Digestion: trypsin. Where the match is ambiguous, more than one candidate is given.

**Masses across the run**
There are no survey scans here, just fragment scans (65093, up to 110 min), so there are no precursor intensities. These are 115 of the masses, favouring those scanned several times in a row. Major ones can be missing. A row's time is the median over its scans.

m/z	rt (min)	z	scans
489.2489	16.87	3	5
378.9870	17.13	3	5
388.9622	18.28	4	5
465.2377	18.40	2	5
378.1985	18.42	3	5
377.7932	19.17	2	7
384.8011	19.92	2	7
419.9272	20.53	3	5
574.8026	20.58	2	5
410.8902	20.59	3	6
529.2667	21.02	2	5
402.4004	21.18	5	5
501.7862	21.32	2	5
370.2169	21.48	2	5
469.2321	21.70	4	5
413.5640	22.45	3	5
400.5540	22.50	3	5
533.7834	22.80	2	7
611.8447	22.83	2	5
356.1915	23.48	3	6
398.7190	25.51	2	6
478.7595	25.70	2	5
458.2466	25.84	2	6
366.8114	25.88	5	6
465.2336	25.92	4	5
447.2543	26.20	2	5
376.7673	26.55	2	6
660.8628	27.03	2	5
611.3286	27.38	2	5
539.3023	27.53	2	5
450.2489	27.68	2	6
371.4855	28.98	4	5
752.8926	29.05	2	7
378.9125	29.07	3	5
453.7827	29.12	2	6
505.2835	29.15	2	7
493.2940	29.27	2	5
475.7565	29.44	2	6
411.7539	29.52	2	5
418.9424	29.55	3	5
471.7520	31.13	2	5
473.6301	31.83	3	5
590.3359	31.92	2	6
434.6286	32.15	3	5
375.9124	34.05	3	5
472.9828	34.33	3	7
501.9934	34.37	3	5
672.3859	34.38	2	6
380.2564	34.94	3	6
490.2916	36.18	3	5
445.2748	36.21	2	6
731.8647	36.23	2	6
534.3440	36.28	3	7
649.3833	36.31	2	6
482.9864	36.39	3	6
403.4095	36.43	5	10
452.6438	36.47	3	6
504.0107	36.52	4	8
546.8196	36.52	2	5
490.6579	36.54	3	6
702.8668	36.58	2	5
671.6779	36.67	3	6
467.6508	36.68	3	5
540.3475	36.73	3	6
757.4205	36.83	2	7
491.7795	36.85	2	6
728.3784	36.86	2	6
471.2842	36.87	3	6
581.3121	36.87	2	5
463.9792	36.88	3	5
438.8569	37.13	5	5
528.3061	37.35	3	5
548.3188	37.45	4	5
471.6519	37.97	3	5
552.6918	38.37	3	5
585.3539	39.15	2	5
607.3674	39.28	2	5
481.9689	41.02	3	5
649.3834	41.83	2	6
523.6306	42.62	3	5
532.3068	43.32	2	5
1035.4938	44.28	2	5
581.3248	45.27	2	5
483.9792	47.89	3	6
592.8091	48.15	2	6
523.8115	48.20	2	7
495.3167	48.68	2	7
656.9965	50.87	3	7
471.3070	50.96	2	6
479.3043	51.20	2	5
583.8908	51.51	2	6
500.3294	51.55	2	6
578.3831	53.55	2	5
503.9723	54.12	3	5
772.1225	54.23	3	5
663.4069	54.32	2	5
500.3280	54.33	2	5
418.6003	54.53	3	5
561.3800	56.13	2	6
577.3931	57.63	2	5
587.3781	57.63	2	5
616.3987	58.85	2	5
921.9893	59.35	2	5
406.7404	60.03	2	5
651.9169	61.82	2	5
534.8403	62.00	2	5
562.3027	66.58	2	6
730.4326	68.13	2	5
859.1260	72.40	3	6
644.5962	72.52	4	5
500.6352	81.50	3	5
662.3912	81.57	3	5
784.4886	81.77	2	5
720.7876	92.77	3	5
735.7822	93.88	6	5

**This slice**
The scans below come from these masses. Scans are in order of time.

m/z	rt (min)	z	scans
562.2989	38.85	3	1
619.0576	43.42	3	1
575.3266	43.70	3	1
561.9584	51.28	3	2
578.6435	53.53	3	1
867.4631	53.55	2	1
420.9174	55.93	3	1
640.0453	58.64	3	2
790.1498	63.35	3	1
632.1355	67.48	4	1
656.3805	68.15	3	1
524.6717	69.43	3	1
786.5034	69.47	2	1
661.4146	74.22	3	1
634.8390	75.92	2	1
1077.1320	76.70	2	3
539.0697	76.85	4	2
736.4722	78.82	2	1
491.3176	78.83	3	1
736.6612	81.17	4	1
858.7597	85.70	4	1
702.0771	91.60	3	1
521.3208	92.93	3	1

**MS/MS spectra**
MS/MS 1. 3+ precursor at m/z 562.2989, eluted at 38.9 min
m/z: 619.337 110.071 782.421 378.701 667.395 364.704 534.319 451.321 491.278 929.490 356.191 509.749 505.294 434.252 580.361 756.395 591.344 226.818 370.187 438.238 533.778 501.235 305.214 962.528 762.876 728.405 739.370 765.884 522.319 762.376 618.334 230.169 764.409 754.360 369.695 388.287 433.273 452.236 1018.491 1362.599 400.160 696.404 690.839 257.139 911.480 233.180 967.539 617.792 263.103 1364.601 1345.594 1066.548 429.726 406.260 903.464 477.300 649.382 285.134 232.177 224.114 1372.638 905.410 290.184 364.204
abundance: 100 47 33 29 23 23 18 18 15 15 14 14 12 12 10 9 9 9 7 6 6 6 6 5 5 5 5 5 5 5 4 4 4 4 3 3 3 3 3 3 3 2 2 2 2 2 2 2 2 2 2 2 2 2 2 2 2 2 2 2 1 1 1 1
Annotation: imm H 110.071, internal HF-CO 257.139, internal FD 263.103, internal HF 285.134, intact tag 305.214, b4-H2O++ 369.695, b4-NH3++ 370.187, b4++ 378.701, internal HFD 400.160, a1+ 406.260, b1+ 434.252, y1+ 451.321, b5++ 452.236, a2+ 477.300, b6-NH3++ 501.235, b2+ 505.294, b6++ 509.749, y6++ 533.778, y2+ 580.361, a3+ 591.344, b8++ 617.792, b3+ 619.337, y3-H2O+ 649.382, y3+ 667.395, a4+ 728.405, b4-NH3+ 739.370, b4+ 756.395, y4-H2O+ 764.409, y4+ 782.421, b5+ 903.464, y5-H2O+ 911.480, y5+ 929.490, b6+ 1018.491, y6+ 1066.548
Proposed sequence: (tmtpro)-EANHFDSEK(tmtpro)
Estimated confidence: 99%
Close rivals: nothing close

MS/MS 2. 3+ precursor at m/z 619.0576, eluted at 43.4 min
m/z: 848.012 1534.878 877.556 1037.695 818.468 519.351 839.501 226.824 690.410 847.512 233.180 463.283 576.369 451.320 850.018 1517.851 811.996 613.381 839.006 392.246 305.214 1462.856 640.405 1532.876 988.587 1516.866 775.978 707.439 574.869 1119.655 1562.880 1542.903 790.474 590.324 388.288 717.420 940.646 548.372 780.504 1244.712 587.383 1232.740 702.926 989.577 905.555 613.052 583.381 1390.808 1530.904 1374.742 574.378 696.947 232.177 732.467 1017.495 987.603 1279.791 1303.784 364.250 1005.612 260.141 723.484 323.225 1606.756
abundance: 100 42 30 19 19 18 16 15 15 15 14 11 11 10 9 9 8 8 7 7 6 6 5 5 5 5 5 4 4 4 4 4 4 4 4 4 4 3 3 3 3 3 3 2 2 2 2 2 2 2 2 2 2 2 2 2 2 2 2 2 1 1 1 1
Annotation: intact tag 305.214, a1+ 364.250, b1+ 392.246, y1+ 451.320, b2+ 463.283, y4++ 519.351, a3+ 548.372, y5-NH3++ 574.869, b3+ 576.369, y5++ 583.381, internal PGK(tmtpro) 587.383, prec-H2O+++ 613.052, prec-NH3+++ 613.381, y6++ 640.405, b4+ 690.410, y7++ 696.947, b8++ 702.926, y8++ 732.467, a5+ 790.474, b5+ 818.468, y3+ 940.646, y4+ 1037.695, y6+ 1279.791
Proposed sequence: (tmtpro)-SALNQPGK(tmtpro)K(tmtpro)
Estimated confidence: 99%
Close rivals: nothing close

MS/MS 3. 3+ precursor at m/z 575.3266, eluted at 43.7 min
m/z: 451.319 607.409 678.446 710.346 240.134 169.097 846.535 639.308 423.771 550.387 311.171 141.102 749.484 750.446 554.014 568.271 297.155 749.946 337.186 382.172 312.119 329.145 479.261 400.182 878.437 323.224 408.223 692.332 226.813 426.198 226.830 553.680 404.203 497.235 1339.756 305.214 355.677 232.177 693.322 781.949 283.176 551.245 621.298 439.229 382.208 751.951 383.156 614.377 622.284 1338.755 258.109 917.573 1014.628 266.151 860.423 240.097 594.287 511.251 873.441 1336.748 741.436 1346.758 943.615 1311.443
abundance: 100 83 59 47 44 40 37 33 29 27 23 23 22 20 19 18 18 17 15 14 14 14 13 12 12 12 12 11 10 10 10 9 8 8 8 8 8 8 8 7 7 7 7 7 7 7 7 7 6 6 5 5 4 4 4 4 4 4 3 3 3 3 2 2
Annotation: internal AP-CO 141.102, internal AP 169.097, b2-H2O+ 240.097, internal AAP 240.134, b2+ 258.109, internal PAP 266.151, internal PAAG 297.155, intact tag 305.214, internal AAPA 311.171, b3-NH3+ 312.119, b3+ 329.145, internal APAP 337.186, b4-H2O+ 382.172, b4-NH3+ 383.156, b4+ 400.182, internal PAAAP 408.223, y6++ 423.771, y1+ 451.319, internal PAAAPA 479.261, b5+ 497.235, y2+ 550.387, b6-NH3+ 551.245, b6+ 568.271, y3+ 607.409, y11++ 614.377, b7-H2O+ 621.298, b7-NH3+ 622.284, b7+ 639.308, y4+ 678.446, b8-H2O+ 692.332, b8-NH3+ 693.322, b8+ 710.346, y5+ 749.484, y6+ 846.535, b10-H2O+ 860.423, b10+ 878.437, y7+ 917.573, y8+ 1014.628
Proposed sequence: QEAAPAAAPAPAAGVK(tmtpro)
Estimated confidence: 99%
Close rivals: nothing close

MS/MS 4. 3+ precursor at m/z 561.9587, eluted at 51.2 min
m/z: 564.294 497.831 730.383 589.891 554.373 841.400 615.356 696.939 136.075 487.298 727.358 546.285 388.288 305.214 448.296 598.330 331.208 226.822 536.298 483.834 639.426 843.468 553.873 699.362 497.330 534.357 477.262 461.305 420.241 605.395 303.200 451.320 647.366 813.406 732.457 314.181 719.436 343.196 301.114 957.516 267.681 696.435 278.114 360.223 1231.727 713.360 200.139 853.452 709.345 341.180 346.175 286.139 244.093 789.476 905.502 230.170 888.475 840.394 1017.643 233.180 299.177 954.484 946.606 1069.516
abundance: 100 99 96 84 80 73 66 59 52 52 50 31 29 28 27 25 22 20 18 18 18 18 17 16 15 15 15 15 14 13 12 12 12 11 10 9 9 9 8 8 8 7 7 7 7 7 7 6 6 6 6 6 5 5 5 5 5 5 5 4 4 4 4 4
Annotation: imm Y 136.075, internal DQ 244.093, internal YN 278.114, internal DQG 301.114, intact tag 305.214, y3-NH3+ 314.181, y3+ 331.208, b1+ 420.241, b2+ 477.262, y5+ 487.298, a3+ 536.298, b3-H2O+ 546.285, b3+ 564.294, y6-NH3+ 598.330, y6+ 615.356, a4+ 699.362, b4-H2O+ 709.345, y7-NH3+ 713.360, b4+ 727.358, y7+ 730.383, a5+ 813.406, b5+ 841.400, y8+ 843.468, b6+ 954.484, y9+ 957.516, b7+ 1069.516
Proposed sequence: (tmtpro)-DGSYNIDQGVGVR
Estimated confidence: 99%
Close rivals: nothing close

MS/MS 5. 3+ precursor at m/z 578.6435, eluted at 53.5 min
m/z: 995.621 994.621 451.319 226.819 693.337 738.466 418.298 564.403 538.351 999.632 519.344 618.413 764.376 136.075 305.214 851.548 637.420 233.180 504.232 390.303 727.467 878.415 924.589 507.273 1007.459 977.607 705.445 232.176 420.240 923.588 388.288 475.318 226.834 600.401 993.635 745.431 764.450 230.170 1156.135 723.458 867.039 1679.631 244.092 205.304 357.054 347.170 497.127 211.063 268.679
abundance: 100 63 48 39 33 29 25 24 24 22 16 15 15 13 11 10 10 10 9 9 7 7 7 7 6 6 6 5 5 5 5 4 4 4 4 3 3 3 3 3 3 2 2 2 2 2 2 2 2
Annotation: imm Y 136.075, intact tag 305.214, b1+ 420.240, y1+ 451.319, b2+ 507.273, y2+ 564.403, b4+ 693.337, y3+ 727.467, b5+ 764.376, b6+ 878.415, b7+ 1007.459
Proposed sequence: (tmtpro)-DSADANEYLK(tmtpro)
Estimated confidence: 99%
Close rivals: nothing close

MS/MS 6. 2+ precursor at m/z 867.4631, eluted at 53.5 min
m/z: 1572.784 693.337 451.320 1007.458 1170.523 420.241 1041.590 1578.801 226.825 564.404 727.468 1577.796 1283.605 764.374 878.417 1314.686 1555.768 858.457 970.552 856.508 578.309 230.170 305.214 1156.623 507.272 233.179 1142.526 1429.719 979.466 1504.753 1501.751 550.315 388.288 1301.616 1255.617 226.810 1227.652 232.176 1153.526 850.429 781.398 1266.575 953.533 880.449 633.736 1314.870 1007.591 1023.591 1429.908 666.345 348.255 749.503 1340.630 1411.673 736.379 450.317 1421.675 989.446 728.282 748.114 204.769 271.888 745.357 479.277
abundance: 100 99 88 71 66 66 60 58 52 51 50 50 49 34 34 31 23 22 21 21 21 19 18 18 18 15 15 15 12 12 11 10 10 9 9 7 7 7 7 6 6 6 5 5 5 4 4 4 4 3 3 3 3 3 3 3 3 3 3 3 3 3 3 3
Same neutral mass as scan 5, in a different charge state and at about the same time. The peaks in common include scan 5's b2+, b4+, b5+, b6+, b7+, y1+, y2+ and y3+.
Annotation: intact tag 305.214, b1+ 420.241, y1+ 451.320, a2+ 479.277, b2+ 507.272, a3+ 550.315, y2+ 564.404, b3+ 578.309, b4+ 693.337, y3+ 727.468, a5+ 736.379, b5+ 764.374, y4+ 856.508, prec-H2O++ 858.457, b6+ 878.417, y5-NH3+ 953.533, y5+ 970.552, a7+ 979.466, b7-H2O+ 989.446, b7+ 1007.458, y6+ 1041.590, a8+ 1142.526, y7+ 1156.623, b8+ 1170.523, y8+ 1227.652, a9+ 1255.617, b9-NH3+ 1266.575, b9+ 1283.605, y9+ 1314.686
Proposed sequence: (tmtpro)-DSADANEYLK(tmtpro)
Estimated confidence: 99%
Close rivals: nothing close

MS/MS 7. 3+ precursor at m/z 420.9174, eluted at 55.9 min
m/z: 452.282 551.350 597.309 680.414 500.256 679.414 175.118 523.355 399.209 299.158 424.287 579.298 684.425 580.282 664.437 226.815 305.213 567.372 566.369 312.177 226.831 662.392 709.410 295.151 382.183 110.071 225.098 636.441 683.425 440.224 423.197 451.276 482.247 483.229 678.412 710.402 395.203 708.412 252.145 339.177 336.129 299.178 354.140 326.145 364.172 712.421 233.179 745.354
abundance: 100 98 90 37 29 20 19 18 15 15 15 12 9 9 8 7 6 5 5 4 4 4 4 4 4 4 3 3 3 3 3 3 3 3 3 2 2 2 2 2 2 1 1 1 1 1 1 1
Annotation: imm H 110.071, y1+ 175.118, internal SH 225.098, y2-NH3+ 295.151, y5++ 299.158, intact tag 305.213, y2+ 312.177, internal TSH 326.145, y3-NH3+ 382.183, y3+ 399.209, internal PTSH 423.197, a1+ 424.287, b1+ 452.282, y4-H2O+ 482.247, y4-NH3+ 483.229, y4+ 500.256, a2+ 523.355, b2+ 551.350, y5-H2O+ 579.298, y5-NH3+ 580.282, y5+ 597.309, a3+ 636.441, b3+ 664.437
Proposed sequence: (tmtpro)-FVIPTSHR
Estimated confidence: 99%
Close rivals: nothing close

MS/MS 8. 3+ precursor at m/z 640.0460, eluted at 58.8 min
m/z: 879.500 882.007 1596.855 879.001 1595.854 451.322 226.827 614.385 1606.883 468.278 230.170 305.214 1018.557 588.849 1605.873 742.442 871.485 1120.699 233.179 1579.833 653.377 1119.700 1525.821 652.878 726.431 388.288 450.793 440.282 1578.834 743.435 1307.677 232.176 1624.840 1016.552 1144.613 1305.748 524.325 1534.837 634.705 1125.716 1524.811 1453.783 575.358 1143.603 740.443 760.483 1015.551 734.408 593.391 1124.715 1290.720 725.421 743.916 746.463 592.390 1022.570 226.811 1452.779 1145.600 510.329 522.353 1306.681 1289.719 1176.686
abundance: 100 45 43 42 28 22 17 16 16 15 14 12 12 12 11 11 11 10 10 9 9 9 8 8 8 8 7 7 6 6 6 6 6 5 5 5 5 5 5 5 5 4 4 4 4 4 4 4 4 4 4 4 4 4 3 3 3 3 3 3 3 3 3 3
Annotation: intact tag 305.214, a1+ 440.282, b2++ 450.793, y1+ 451.322, b1+ 468.278, b3++ 524.325, b4++ 588.849, y2+ 614.385, b5++ 652.878, b5++ isotope 653.377, y3-NH3+ 725.421, b6++ 734.408, y3+ 742.442, y4+ 871.485, y5+ 1018.557, b4+ 1176.686
Proposed sequence: (tmtpro)-YK(tmtpro)FEQYK(tmtpro)
Estimated confidence: 99%
Close rivals: nothing close

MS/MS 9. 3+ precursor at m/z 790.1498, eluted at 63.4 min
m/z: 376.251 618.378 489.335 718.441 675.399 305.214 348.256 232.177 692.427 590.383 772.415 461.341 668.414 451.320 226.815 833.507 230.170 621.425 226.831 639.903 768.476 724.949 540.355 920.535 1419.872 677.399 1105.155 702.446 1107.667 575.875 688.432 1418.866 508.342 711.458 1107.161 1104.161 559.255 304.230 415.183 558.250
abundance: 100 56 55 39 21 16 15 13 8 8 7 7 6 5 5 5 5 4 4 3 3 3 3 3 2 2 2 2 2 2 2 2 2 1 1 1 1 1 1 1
Annotation: intact tag 305.214, y1+ 451.320, b4++ 540.355, b5++ 575.875, y3+ 621.425, b6++ 639.903, b7++ 668.414, y4-H2O+ 718.441, b8++ 724.949, b9++ 768.476, y5+ 833.507, y6+ 920.535
Proposed sequence: (tmtpro)-K(tmtpro)QLTAQGLSPDGLK(tmtpro)
Estimated confidence: 99%
Close rivals: nothing close

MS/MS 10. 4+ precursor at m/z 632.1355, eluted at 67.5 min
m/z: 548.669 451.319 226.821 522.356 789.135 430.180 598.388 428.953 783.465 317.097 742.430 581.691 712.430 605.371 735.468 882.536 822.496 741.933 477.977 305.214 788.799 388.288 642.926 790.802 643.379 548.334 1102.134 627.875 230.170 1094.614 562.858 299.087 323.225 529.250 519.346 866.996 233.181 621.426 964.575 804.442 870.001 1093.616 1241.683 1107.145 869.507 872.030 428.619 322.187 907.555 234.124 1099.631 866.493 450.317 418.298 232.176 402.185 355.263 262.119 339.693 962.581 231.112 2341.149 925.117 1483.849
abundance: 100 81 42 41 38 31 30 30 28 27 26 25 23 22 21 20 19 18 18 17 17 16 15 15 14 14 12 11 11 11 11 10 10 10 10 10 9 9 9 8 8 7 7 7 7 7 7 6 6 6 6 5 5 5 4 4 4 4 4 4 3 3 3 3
Annotation: internal NF-CO 234.124, internal NF 262.119, intact tag 305.214, b3+++ 428.953, y1+ 451.319, b4+++ 477.977, internal K(tmtpro)D 548.334, b6+++ 548.669, b7+++ 581.691, y2+ 598.388, b8+++ 605.371, prec-NH3++++ 627.875, b3++ 642.926, b9+++ 643.379, y3+ 712.430, y4+ 783.465, b6++ 822.496, b7++ 872.030, y5+ 882.536, b8++ 907.555, b9++ 964.575, y7+ 1094.614, y8+ 1241.683
Proposed sequence: (tmtpro)-K(tmtpro)K(tmtpro)DFPDVANFK(tmtpro)
Estimated confidence: 99%
Close rivals: nothing close

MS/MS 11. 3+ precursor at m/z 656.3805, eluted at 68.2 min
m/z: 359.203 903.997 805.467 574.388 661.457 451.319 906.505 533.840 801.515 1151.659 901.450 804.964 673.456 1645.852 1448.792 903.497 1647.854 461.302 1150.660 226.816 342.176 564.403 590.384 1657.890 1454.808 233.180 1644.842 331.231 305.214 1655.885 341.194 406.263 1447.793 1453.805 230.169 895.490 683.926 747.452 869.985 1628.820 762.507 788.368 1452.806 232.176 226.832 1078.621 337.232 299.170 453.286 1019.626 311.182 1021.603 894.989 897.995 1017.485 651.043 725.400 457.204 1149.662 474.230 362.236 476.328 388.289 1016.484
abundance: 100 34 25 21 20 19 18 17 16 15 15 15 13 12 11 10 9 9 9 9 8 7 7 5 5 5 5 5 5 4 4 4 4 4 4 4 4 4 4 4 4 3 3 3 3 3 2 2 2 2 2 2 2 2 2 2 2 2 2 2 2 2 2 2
Annotation: intact tag 305.214, y3-H2O+ 341.194, y3-NH3+ 342.176, y3+ 359.203, b1+ 406.263, y4-NH3+ 457.204, y4+ 474.230, b3++ 476.328, b4++ 533.840, b5++ 590.384, b7++ 747.452, y6+ 788.368, b8++ 804.964, b8++ isotope 805.467, y7+ 901.450, y8+ 1016.484, y8+ isotope 1017.485, y9+ 1448.792
Proposed sequence: (tmtpro)-TLK(tmtpro)DIWQDPSR
Estimated confidence: 99%
Close rivals: nothing close
Likely interfering peptide: (tmtpro)-GVIVQYGGQTPLK(tmtpro) (3+), giving y1+ 451.319, b2+ 461.302, y2+ 564.403, b3+ 574.388, y3+ 661.457, b4+ 673.456, y4+ 762.507, b5+ 801.515, b7+ 1021.603, b8+ 1078.621

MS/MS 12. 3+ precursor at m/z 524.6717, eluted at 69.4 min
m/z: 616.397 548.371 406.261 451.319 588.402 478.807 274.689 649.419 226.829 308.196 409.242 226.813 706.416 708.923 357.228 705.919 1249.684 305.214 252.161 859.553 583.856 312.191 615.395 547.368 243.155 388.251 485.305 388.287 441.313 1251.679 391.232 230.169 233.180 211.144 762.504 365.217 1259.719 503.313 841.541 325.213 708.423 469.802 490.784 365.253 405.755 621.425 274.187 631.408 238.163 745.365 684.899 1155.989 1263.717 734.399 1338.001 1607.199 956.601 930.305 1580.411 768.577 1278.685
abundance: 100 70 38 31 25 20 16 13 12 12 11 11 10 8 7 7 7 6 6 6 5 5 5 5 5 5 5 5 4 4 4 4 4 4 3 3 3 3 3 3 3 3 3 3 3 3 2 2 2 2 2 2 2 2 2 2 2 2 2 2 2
Annotation: internal PL 211.144, y2++ 274.689, intact tag 305.214, internal PLP 308.196, internal PLT 312.191, y3++ 325.213, b1+ 406.261, internal PPLT 409.242, y1+ 451.319, y6-H2O++ 469.802, y6++ 478.807, b2-H2O+ 485.305, b2+ 503.313, y2+ 548.371, a3+ 588.402, b3+ 616.397, y3-H2O+ 631.408, y3+ 649.419, y4+ 762.504, y5-H2O+ 841.541, y5+ 859.553, y6+ 956.601
Proposed sequence: (tmtpro)-TPLPPLTPK(tmtpro)
Estimated confidence: 99%
Close rivals: nothing close

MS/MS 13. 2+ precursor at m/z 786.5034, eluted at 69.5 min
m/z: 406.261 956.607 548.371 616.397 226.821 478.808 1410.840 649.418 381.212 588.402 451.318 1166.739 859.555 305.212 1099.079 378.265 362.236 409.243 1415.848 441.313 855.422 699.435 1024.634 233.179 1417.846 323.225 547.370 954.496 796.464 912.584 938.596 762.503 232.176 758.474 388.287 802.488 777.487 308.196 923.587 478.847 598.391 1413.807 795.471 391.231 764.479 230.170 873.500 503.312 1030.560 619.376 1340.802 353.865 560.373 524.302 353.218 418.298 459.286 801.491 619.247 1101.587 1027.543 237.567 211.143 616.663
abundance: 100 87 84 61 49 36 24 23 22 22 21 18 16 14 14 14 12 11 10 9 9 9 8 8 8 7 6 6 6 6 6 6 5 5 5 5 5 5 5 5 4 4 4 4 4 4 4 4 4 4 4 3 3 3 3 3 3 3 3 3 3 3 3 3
The same neutral mass as scan 12, at another charge and at about the same time. The peaks in common include that scan's b3+, y1+, y2+, y3+, y4+, y5+, y6+ and y6++.
Annotation: internal PL 211.143, intact tag 305.212, internal PLP 308.196, a1+ 378.265, b1+ 406.261, internal PPLT 409.243, y1+ 451.318, y6++ 478.808, b2+ 503.312, y2+ 548.371, a3+ 588.402, b3-H2O+ 598.391, b3+ 616.397, internal PLPPLT 619.376, y3+ 649.418, y4+ 762.503, y5+ 859.555, b6+ 923.587, y6-H2O+ 938.596, y6+ 956.607, b7+ 1024.634, y8+ 1166.739
Proposed sequence: (tmtpro)-TPLPPLTPK(tmtpro)
Estimated confidence: 99%
Close rivals: nothing close

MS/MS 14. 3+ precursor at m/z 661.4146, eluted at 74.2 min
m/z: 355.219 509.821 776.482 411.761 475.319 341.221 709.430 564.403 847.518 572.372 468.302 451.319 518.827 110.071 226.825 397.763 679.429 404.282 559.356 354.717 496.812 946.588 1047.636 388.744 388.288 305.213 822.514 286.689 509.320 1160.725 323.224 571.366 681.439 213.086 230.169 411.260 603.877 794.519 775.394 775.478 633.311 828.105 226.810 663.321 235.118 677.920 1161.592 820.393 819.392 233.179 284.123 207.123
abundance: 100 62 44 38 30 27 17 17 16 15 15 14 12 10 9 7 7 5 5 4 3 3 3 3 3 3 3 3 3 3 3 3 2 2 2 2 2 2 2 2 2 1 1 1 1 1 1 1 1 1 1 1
Annotation: imm H 110.071, internal PH-CO 207.123, internal PD 213.086, internal PH 235.118, internal APD 284.123, intact tag 305.213, b4++ 355.219, y4++ 388.744, b1+ 404.282, b5++ 411.761, y1+ 451.319, b6++ 468.302, b2+ 475.319, b7-H2O++ 509.821, b7++ 518.827, b8-H2O++ 559.356, y2+ 564.403, b3+ 572.372, b9++ 603.877, y3+ 679.429, a4+ 681.439, b4+ 709.430, y4+ 776.482, a5+ 794.519, b5+ 822.514, y5+ 847.518, y6+ 946.588, y7+ 1047.636, y8+ 1160.725
Proposed sequence: (tmtpro)-VAPHILTVAPDLK(tmtpro)
Estimated confidence: 99%
Close rivals: nothing close

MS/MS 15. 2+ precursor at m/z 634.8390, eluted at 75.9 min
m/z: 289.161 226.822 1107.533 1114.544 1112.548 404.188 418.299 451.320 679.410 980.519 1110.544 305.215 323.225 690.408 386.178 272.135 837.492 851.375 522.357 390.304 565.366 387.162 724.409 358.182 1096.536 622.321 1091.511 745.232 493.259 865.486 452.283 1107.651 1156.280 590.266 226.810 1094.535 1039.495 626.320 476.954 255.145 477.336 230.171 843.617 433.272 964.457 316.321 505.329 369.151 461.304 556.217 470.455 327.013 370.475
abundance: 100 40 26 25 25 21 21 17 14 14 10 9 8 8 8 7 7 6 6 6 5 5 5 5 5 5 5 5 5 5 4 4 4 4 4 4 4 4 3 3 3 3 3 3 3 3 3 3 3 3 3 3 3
Annotation: y3-NH3+ 272.135, y3+ 289.161, intact tag 305.215, y4-H2O+ 386.178, y4-NH3+ 387.162, a1+ 390.304, y4+ 404.188, b1+ 418.299, b2+ 565.366, y5+ 590.266, prec-NH3++ 626.320, b3+ 679.410, a4+ 837.492, y7+ 851.375, b4+ 865.486, b5+ 980.519
Proposed sequence: (tmtpro)-LFNWN(deam)GGR
Estimated confidence: 99%
Close rivals: nothing close

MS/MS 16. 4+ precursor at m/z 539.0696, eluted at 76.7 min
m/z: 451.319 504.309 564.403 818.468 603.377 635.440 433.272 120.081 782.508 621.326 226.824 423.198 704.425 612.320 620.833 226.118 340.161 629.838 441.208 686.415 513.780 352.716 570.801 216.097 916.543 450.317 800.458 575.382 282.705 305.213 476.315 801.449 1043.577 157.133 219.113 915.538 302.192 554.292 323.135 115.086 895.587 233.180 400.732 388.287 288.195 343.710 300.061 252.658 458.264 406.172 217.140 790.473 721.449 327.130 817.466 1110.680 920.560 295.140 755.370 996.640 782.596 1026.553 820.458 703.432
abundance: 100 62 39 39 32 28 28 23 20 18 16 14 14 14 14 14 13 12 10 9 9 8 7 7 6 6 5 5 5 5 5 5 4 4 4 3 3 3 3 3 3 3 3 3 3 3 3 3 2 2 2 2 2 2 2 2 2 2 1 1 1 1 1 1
Annotation: imm F 120.081, internal TN 216.097, internal FA 219.113, internal PQ 226.118, y2++ 282.705, intact tag 305.213, internal NPQ 340.161, b1+ 433.272, internal TNPQ 441.208, y1+ 451.319, a2+ 476.315, b2+ 504.309, internal PQNTL 554.292, y2+ 564.403, a3+ 575.382, b3+ 603.377, y3+ 635.440, b4-H2O+ 686.415, b4+ 704.425, y4+ 782.508, a5+ 790.473, b5-H2O+ 800.458, b5-NH3+ 801.449, b5+ 818.468, y5+ 895.587, y6+ 996.640, b7-NH3+ 1026.553, b7+ 1043.577, y7+ 1110.680
Proposed sequence: (tmtpro)-QAVTNPQNTLFAIK(tmtpro)
Estimated confidence: 99%
Close rivals: nothing close

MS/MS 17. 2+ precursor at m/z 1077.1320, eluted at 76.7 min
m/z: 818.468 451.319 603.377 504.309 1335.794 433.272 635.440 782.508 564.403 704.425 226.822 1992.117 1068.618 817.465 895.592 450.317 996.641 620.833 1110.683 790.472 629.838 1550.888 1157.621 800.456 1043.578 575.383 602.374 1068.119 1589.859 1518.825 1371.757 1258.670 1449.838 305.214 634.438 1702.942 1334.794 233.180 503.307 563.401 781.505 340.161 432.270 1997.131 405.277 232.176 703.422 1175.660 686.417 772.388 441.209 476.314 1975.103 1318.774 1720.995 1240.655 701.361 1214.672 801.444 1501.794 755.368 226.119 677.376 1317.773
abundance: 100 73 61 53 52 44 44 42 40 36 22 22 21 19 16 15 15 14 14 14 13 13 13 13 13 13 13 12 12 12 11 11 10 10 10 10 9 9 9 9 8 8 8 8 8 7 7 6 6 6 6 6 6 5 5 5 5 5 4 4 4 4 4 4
The same neutral mass as scan 16, in a different charge state and at about the same time. Recurring here: that scan's b7+, y1+, y2+, y3+, y4+, y5+, y6+ and y7+.
Annotation: internal PQ 226.119, intact tag 305.214, internal NPQ 340.161, a1+ 405.277, b1+ 433.272, internal TNPQ 441.209, y1+ 451.319, a2+ 476.314, b2+ 504.309, y2+ 564.403, a3+ 575.383, b3+ 603.377, y3+ 635.440, b4-H2O+ 686.417, internal PQNTLF 701.361, b4+ 704.425, y4+ 782.508, a5+ 790.472, b5-H2O+ 800.456, b5-NH3+ 801.444, b5+ 818.468, y5+ 895.592, y6+ 996.641, b7+ 1043.578, prec-H2O++ 1068.119, prec-NH3++ 1068.618, y7+ 1110.683, b8+ 1157.621, b9-H2O+ 1240.655, b9+ 1258.670, y9-H2O+ 1317.773, y9-NH3+ 1318.774, y9+ 1335.794, b10+ 1371.757, y10+ 1449.838, b11-NH3+ 1501.794, b11+ 1518.825, y11+ 1550.888, b12+ 1589.859, b13+ 1702.942, y13+ 1720.995
Proposed sequence: (tmtpro)-QAVTNPQNTLFAIK(tmtpro)
Estimated confidence: 99%
Close rivals: nothing close

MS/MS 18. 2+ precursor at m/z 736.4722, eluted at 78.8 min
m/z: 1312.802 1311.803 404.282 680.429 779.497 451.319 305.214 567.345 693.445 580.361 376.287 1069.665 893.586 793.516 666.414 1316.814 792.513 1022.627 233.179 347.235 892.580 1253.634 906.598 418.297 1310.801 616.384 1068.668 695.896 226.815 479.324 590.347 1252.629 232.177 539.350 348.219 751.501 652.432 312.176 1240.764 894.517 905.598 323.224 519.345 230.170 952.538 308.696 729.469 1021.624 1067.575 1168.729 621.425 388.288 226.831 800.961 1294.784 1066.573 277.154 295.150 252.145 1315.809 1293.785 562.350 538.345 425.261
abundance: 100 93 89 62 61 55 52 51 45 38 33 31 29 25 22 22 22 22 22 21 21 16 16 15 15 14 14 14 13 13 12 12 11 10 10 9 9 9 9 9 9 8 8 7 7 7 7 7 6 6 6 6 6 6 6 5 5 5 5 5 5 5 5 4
Annotation: internal YL 277.154, intact tag 305.214, a1+ 376.287, b1+ 404.282, y1+ 451.319, a2+ 539.350, y2-H2O+ 562.350, b2+ 567.345, y2+ 580.361, a3+ 652.432, b3+ 680.429, y3+ 693.445, a4+ 751.501, b4+ 779.497, y4+ 792.513, b5+ 892.580, y5+ 905.598, b6+ 1021.624, y6+ 1068.668
Proposed sequence: (tmtpro)-VYLVIEK(tmtpro)
Estimated confidence: 99%
Close rivals: nothing close

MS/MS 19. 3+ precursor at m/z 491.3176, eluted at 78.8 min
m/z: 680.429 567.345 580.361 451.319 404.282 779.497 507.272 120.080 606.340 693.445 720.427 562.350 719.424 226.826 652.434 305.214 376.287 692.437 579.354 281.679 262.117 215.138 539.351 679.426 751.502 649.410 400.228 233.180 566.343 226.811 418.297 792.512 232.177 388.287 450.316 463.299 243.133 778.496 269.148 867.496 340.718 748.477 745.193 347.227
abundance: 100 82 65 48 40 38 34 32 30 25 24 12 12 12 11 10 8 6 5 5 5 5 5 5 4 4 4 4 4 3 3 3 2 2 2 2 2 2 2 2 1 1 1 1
The same neutral mass as scan 18, in a different charge state and at about the same time. Shared peaks include scan 18's b1+, b2+, b3+, b4+, y1+, y2+, y3+ and y4+.
Annotation: internal IE-CO 215.138, internal IE 243.133, y2-H2O++ 281.679, intact tag 305.214, y3++ 347.227, a1+ 376.287, b1+ 404.282, y1+ 451.319, a2+ 539.351, y2-H2O+ 562.350, b2+ 567.345, y2+ 580.361, a3+ 652.434, b3+ 680.429, y3+ 693.445, a4+ 751.502, b4+ 779.497, y4+ 792.512
Proposed sequence: (tmtpro)-VYLVIEK(tmtpro)
Estimated confidence: 99%
Close rivals: nothing close

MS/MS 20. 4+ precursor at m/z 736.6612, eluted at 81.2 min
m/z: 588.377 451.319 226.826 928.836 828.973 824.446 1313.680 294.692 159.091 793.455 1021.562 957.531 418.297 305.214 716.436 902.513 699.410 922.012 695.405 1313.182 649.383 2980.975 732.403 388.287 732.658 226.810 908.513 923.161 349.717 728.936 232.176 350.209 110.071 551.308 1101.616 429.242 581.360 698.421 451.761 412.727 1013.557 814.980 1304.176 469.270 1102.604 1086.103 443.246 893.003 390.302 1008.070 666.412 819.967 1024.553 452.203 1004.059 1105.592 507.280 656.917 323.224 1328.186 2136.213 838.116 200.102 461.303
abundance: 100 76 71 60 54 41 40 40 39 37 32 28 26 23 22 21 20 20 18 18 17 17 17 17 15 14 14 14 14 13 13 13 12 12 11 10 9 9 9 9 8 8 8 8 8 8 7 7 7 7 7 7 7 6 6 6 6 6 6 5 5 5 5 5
Annotation: imm H 110.071, imm W 159.091, internal AQ 200.102, y2++ 294.692, intact tag 305.214, y3-NH3++ 350.209, a1+ 390.302, b1+ 418.297, y4-NH3++ 443.246, y1+ 451.319, y4++ 451.761, internal WQH 452.203, y5-NH3++ 507.280, y6++ 551.308, b2+ 581.360, y2+ 588.377, internal SK(tmtpro)E 649.383, b3+ 695.405, y3-H2O+ 698.421, y3-NH3+ 699.410, y3+ 716.436, b7++ 728.936, prec-NH3++++ 732.403, prec-NH3++++ isotope 732.658, b8++ 793.455, b9-H2O++ 819.967, b4+ 824.446, b9++ 828.973, y4+ 902.513, b10++ 922.012, b11++ 957.531, y11++ 1004.059, b12++ 1021.562, b6+ 1024.553, y6+ 1101.616, b13-H2O++ 1105.592
Proposed sequence: (tmtpro)-IYNEISK(tmtpro)EAWAQWQHK(tmtpro)
Estimated confidence: 99%
Close rivals: nothing close

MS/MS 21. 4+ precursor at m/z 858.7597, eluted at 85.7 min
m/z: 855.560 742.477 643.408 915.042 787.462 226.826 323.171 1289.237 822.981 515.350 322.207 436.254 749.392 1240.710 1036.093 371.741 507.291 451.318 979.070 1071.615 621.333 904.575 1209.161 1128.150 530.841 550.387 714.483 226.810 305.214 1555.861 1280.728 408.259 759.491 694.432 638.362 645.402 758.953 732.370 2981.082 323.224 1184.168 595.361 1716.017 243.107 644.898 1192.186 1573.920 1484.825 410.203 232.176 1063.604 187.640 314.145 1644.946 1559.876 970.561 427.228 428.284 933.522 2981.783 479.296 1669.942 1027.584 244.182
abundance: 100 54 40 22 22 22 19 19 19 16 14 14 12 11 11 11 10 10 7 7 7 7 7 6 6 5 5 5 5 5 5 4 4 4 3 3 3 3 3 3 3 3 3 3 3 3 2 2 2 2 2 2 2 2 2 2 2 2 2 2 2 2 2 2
Annotation: internal NQ 243.107, intact tag 305.214, internal ANQ 314.145, internal PPQ 323.171, internal QLAN 427.228, internal LPPQ 436.254, y1+ 451.318, internal PPQLA 507.291, b2+ 515.350, y7++ 530.841, y2+ 550.387, y8++ 595.361, internal PPQLAN 621.333, b3+ 643.408, y9++ 644.898, y9++ isotope 645.402, y10++ 694.432, a4+ 714.483, b4+ 742.477, y11++ 758.953, y12++ 787.462, y13++ 822.981, b5+ 855.560, y6+ 904.575, y15++ 915.042, y16-NH3++ 970.561, y16++ 979.070, y17-NH3++ 1027.584, y17++ 1036.093, y18++ 1071.615, y19++ 1128.150, y20++ 1192.186, y21++ 1240.710, y22-NH3++ 1280.728, y22++ 1289.237, y12+ 1573.920, y13+ 1644.946
Proposed sequence: (tmtpro)-PIQVLPPQLANQIAAGEVVERPASVVK(tmtpro)
Estimated confidence: 99%
Close rivals: nothing close

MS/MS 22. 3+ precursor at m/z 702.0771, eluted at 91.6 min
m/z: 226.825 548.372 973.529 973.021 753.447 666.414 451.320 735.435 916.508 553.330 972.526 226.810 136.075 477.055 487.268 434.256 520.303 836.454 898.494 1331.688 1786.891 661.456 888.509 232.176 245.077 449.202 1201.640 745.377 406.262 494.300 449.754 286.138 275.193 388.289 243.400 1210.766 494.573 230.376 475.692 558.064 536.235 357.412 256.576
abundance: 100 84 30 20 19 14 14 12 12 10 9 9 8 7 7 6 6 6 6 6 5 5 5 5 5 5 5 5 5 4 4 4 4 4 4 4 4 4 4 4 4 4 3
Annotation: imm Y 136.075, internal DE 245.077, internal GLD 286.138, b1+ 406.262, internal YGLD 449.202, y1+ 451.320, y2+ 548.372, b2+ 553.330, y3+ 661.456, b3+ 666.414, b4-H2O+ 735.435, b4+ 753.447, a5+ 888.509, b5-H2O+ 898.494, b5+ 916.508, b6+ 973.529, b8+ 1201.640
Proposed sequence: (tmtpro)-TFLSYGLDELIPK(tmtpro)
Estimated confidence: 99%
Close rivals: nothing close

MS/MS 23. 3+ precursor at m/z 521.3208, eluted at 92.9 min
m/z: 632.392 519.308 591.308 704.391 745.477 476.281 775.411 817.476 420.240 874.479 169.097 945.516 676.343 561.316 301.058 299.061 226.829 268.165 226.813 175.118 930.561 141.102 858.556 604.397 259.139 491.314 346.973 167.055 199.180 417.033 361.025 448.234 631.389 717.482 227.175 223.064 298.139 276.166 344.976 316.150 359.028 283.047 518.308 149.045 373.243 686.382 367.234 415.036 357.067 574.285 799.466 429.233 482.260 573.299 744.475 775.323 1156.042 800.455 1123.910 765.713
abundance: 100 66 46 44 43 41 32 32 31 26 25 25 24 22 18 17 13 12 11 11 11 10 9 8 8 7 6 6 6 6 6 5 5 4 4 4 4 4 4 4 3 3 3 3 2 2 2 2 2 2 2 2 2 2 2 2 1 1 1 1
Annotation: y1+ 175.118, internal II-CO 199.180, internal II 227.175, y2-NH3+ 259.139, y2+ 276.166, internal LDS-H2O 298.139, internal LDS 316.150, b1+ 420.240, internal LLDS 429.233, y4+ 476.281, a2+ 491.314, b2+ 519.308, y5-H2O+ 573.299, y5-NH3+ 574.285, y5+ 591.308, a3+ 604.397, b3+ 632.392, y6-H2O+ 686.382, y6+ 704.391, a4+ 717.482, b4+ 745.477, y7-H2O+ 799.466, y7-NH3+ 800.455, y7+ 817.476, b5+ 858.556, y8+ 930.561
Proposed sequence: (tmtpro)-DVIILLDSITR
Estimated confidence: 99%
Close rivals: nothing close

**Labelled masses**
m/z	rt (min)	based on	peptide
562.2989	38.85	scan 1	(tmtpro)-EANHFDSEK(tmtpro)
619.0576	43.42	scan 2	(tmtpro)-SALNQPGK(tmtpro)K(tmtpro)
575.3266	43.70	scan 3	QEAAPAAAPAPAAGVK(tmtpro)
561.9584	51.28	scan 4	(tmtpro)-DGSYNIDQGVGVR
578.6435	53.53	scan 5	(tmtpro)-DSADANEYLK(tmtpro)
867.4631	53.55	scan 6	(tmtpro)-DSADANEYLK(tmtpro)
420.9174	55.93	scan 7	(tmtpro)-FVIPTSHR
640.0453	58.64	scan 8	(tmtpro)-YK(tmtpro)FEQYK(tmtpro)
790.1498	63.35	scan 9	(tmtpro)-K(tmtpro)QLTAQGLSPDGLK(tmtpro)
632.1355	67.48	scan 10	(tmtpro)-K(tmtpro)K(tmtpro)DFPDVANFK(tmtpro)
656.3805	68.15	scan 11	(tmtpro)-TLK(tmtpro)DIWQDPSR
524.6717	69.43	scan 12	(tmtpro)-TPLPPLTPK(tmtpro)
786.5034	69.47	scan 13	(tmtpro)-TPLPPLTPK(tmtpro)
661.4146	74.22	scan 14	(tmtpro)-VAPHILTVAPDLK(tmtpro)
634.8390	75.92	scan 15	(tmtpro)-LFNWN(deam)GGR
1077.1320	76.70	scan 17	(tmtpro)-QAVTNPQNTLFAIK(tmtpro)
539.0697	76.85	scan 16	(tmtpro)-QAVTNPQNTLFAIK(tmtpro)
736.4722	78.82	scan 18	(tmtpro)-VYLVIEK(tmtpro)
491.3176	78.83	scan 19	(tmtpro)-VYLVIEK(tmtpro)
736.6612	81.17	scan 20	(tmtpro)-IYNEISK(tmtpro)EAWAQWQHK(tmtpro)
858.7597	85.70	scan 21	(tmtpro)-PIQVLPPQLANQIAAGEVVERPASVVK(tmtpro)
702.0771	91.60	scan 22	(tmtpro)-TFLSYGLDELIPK(tmtpro)
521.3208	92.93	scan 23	(tmtpro)-DVIILLDSITR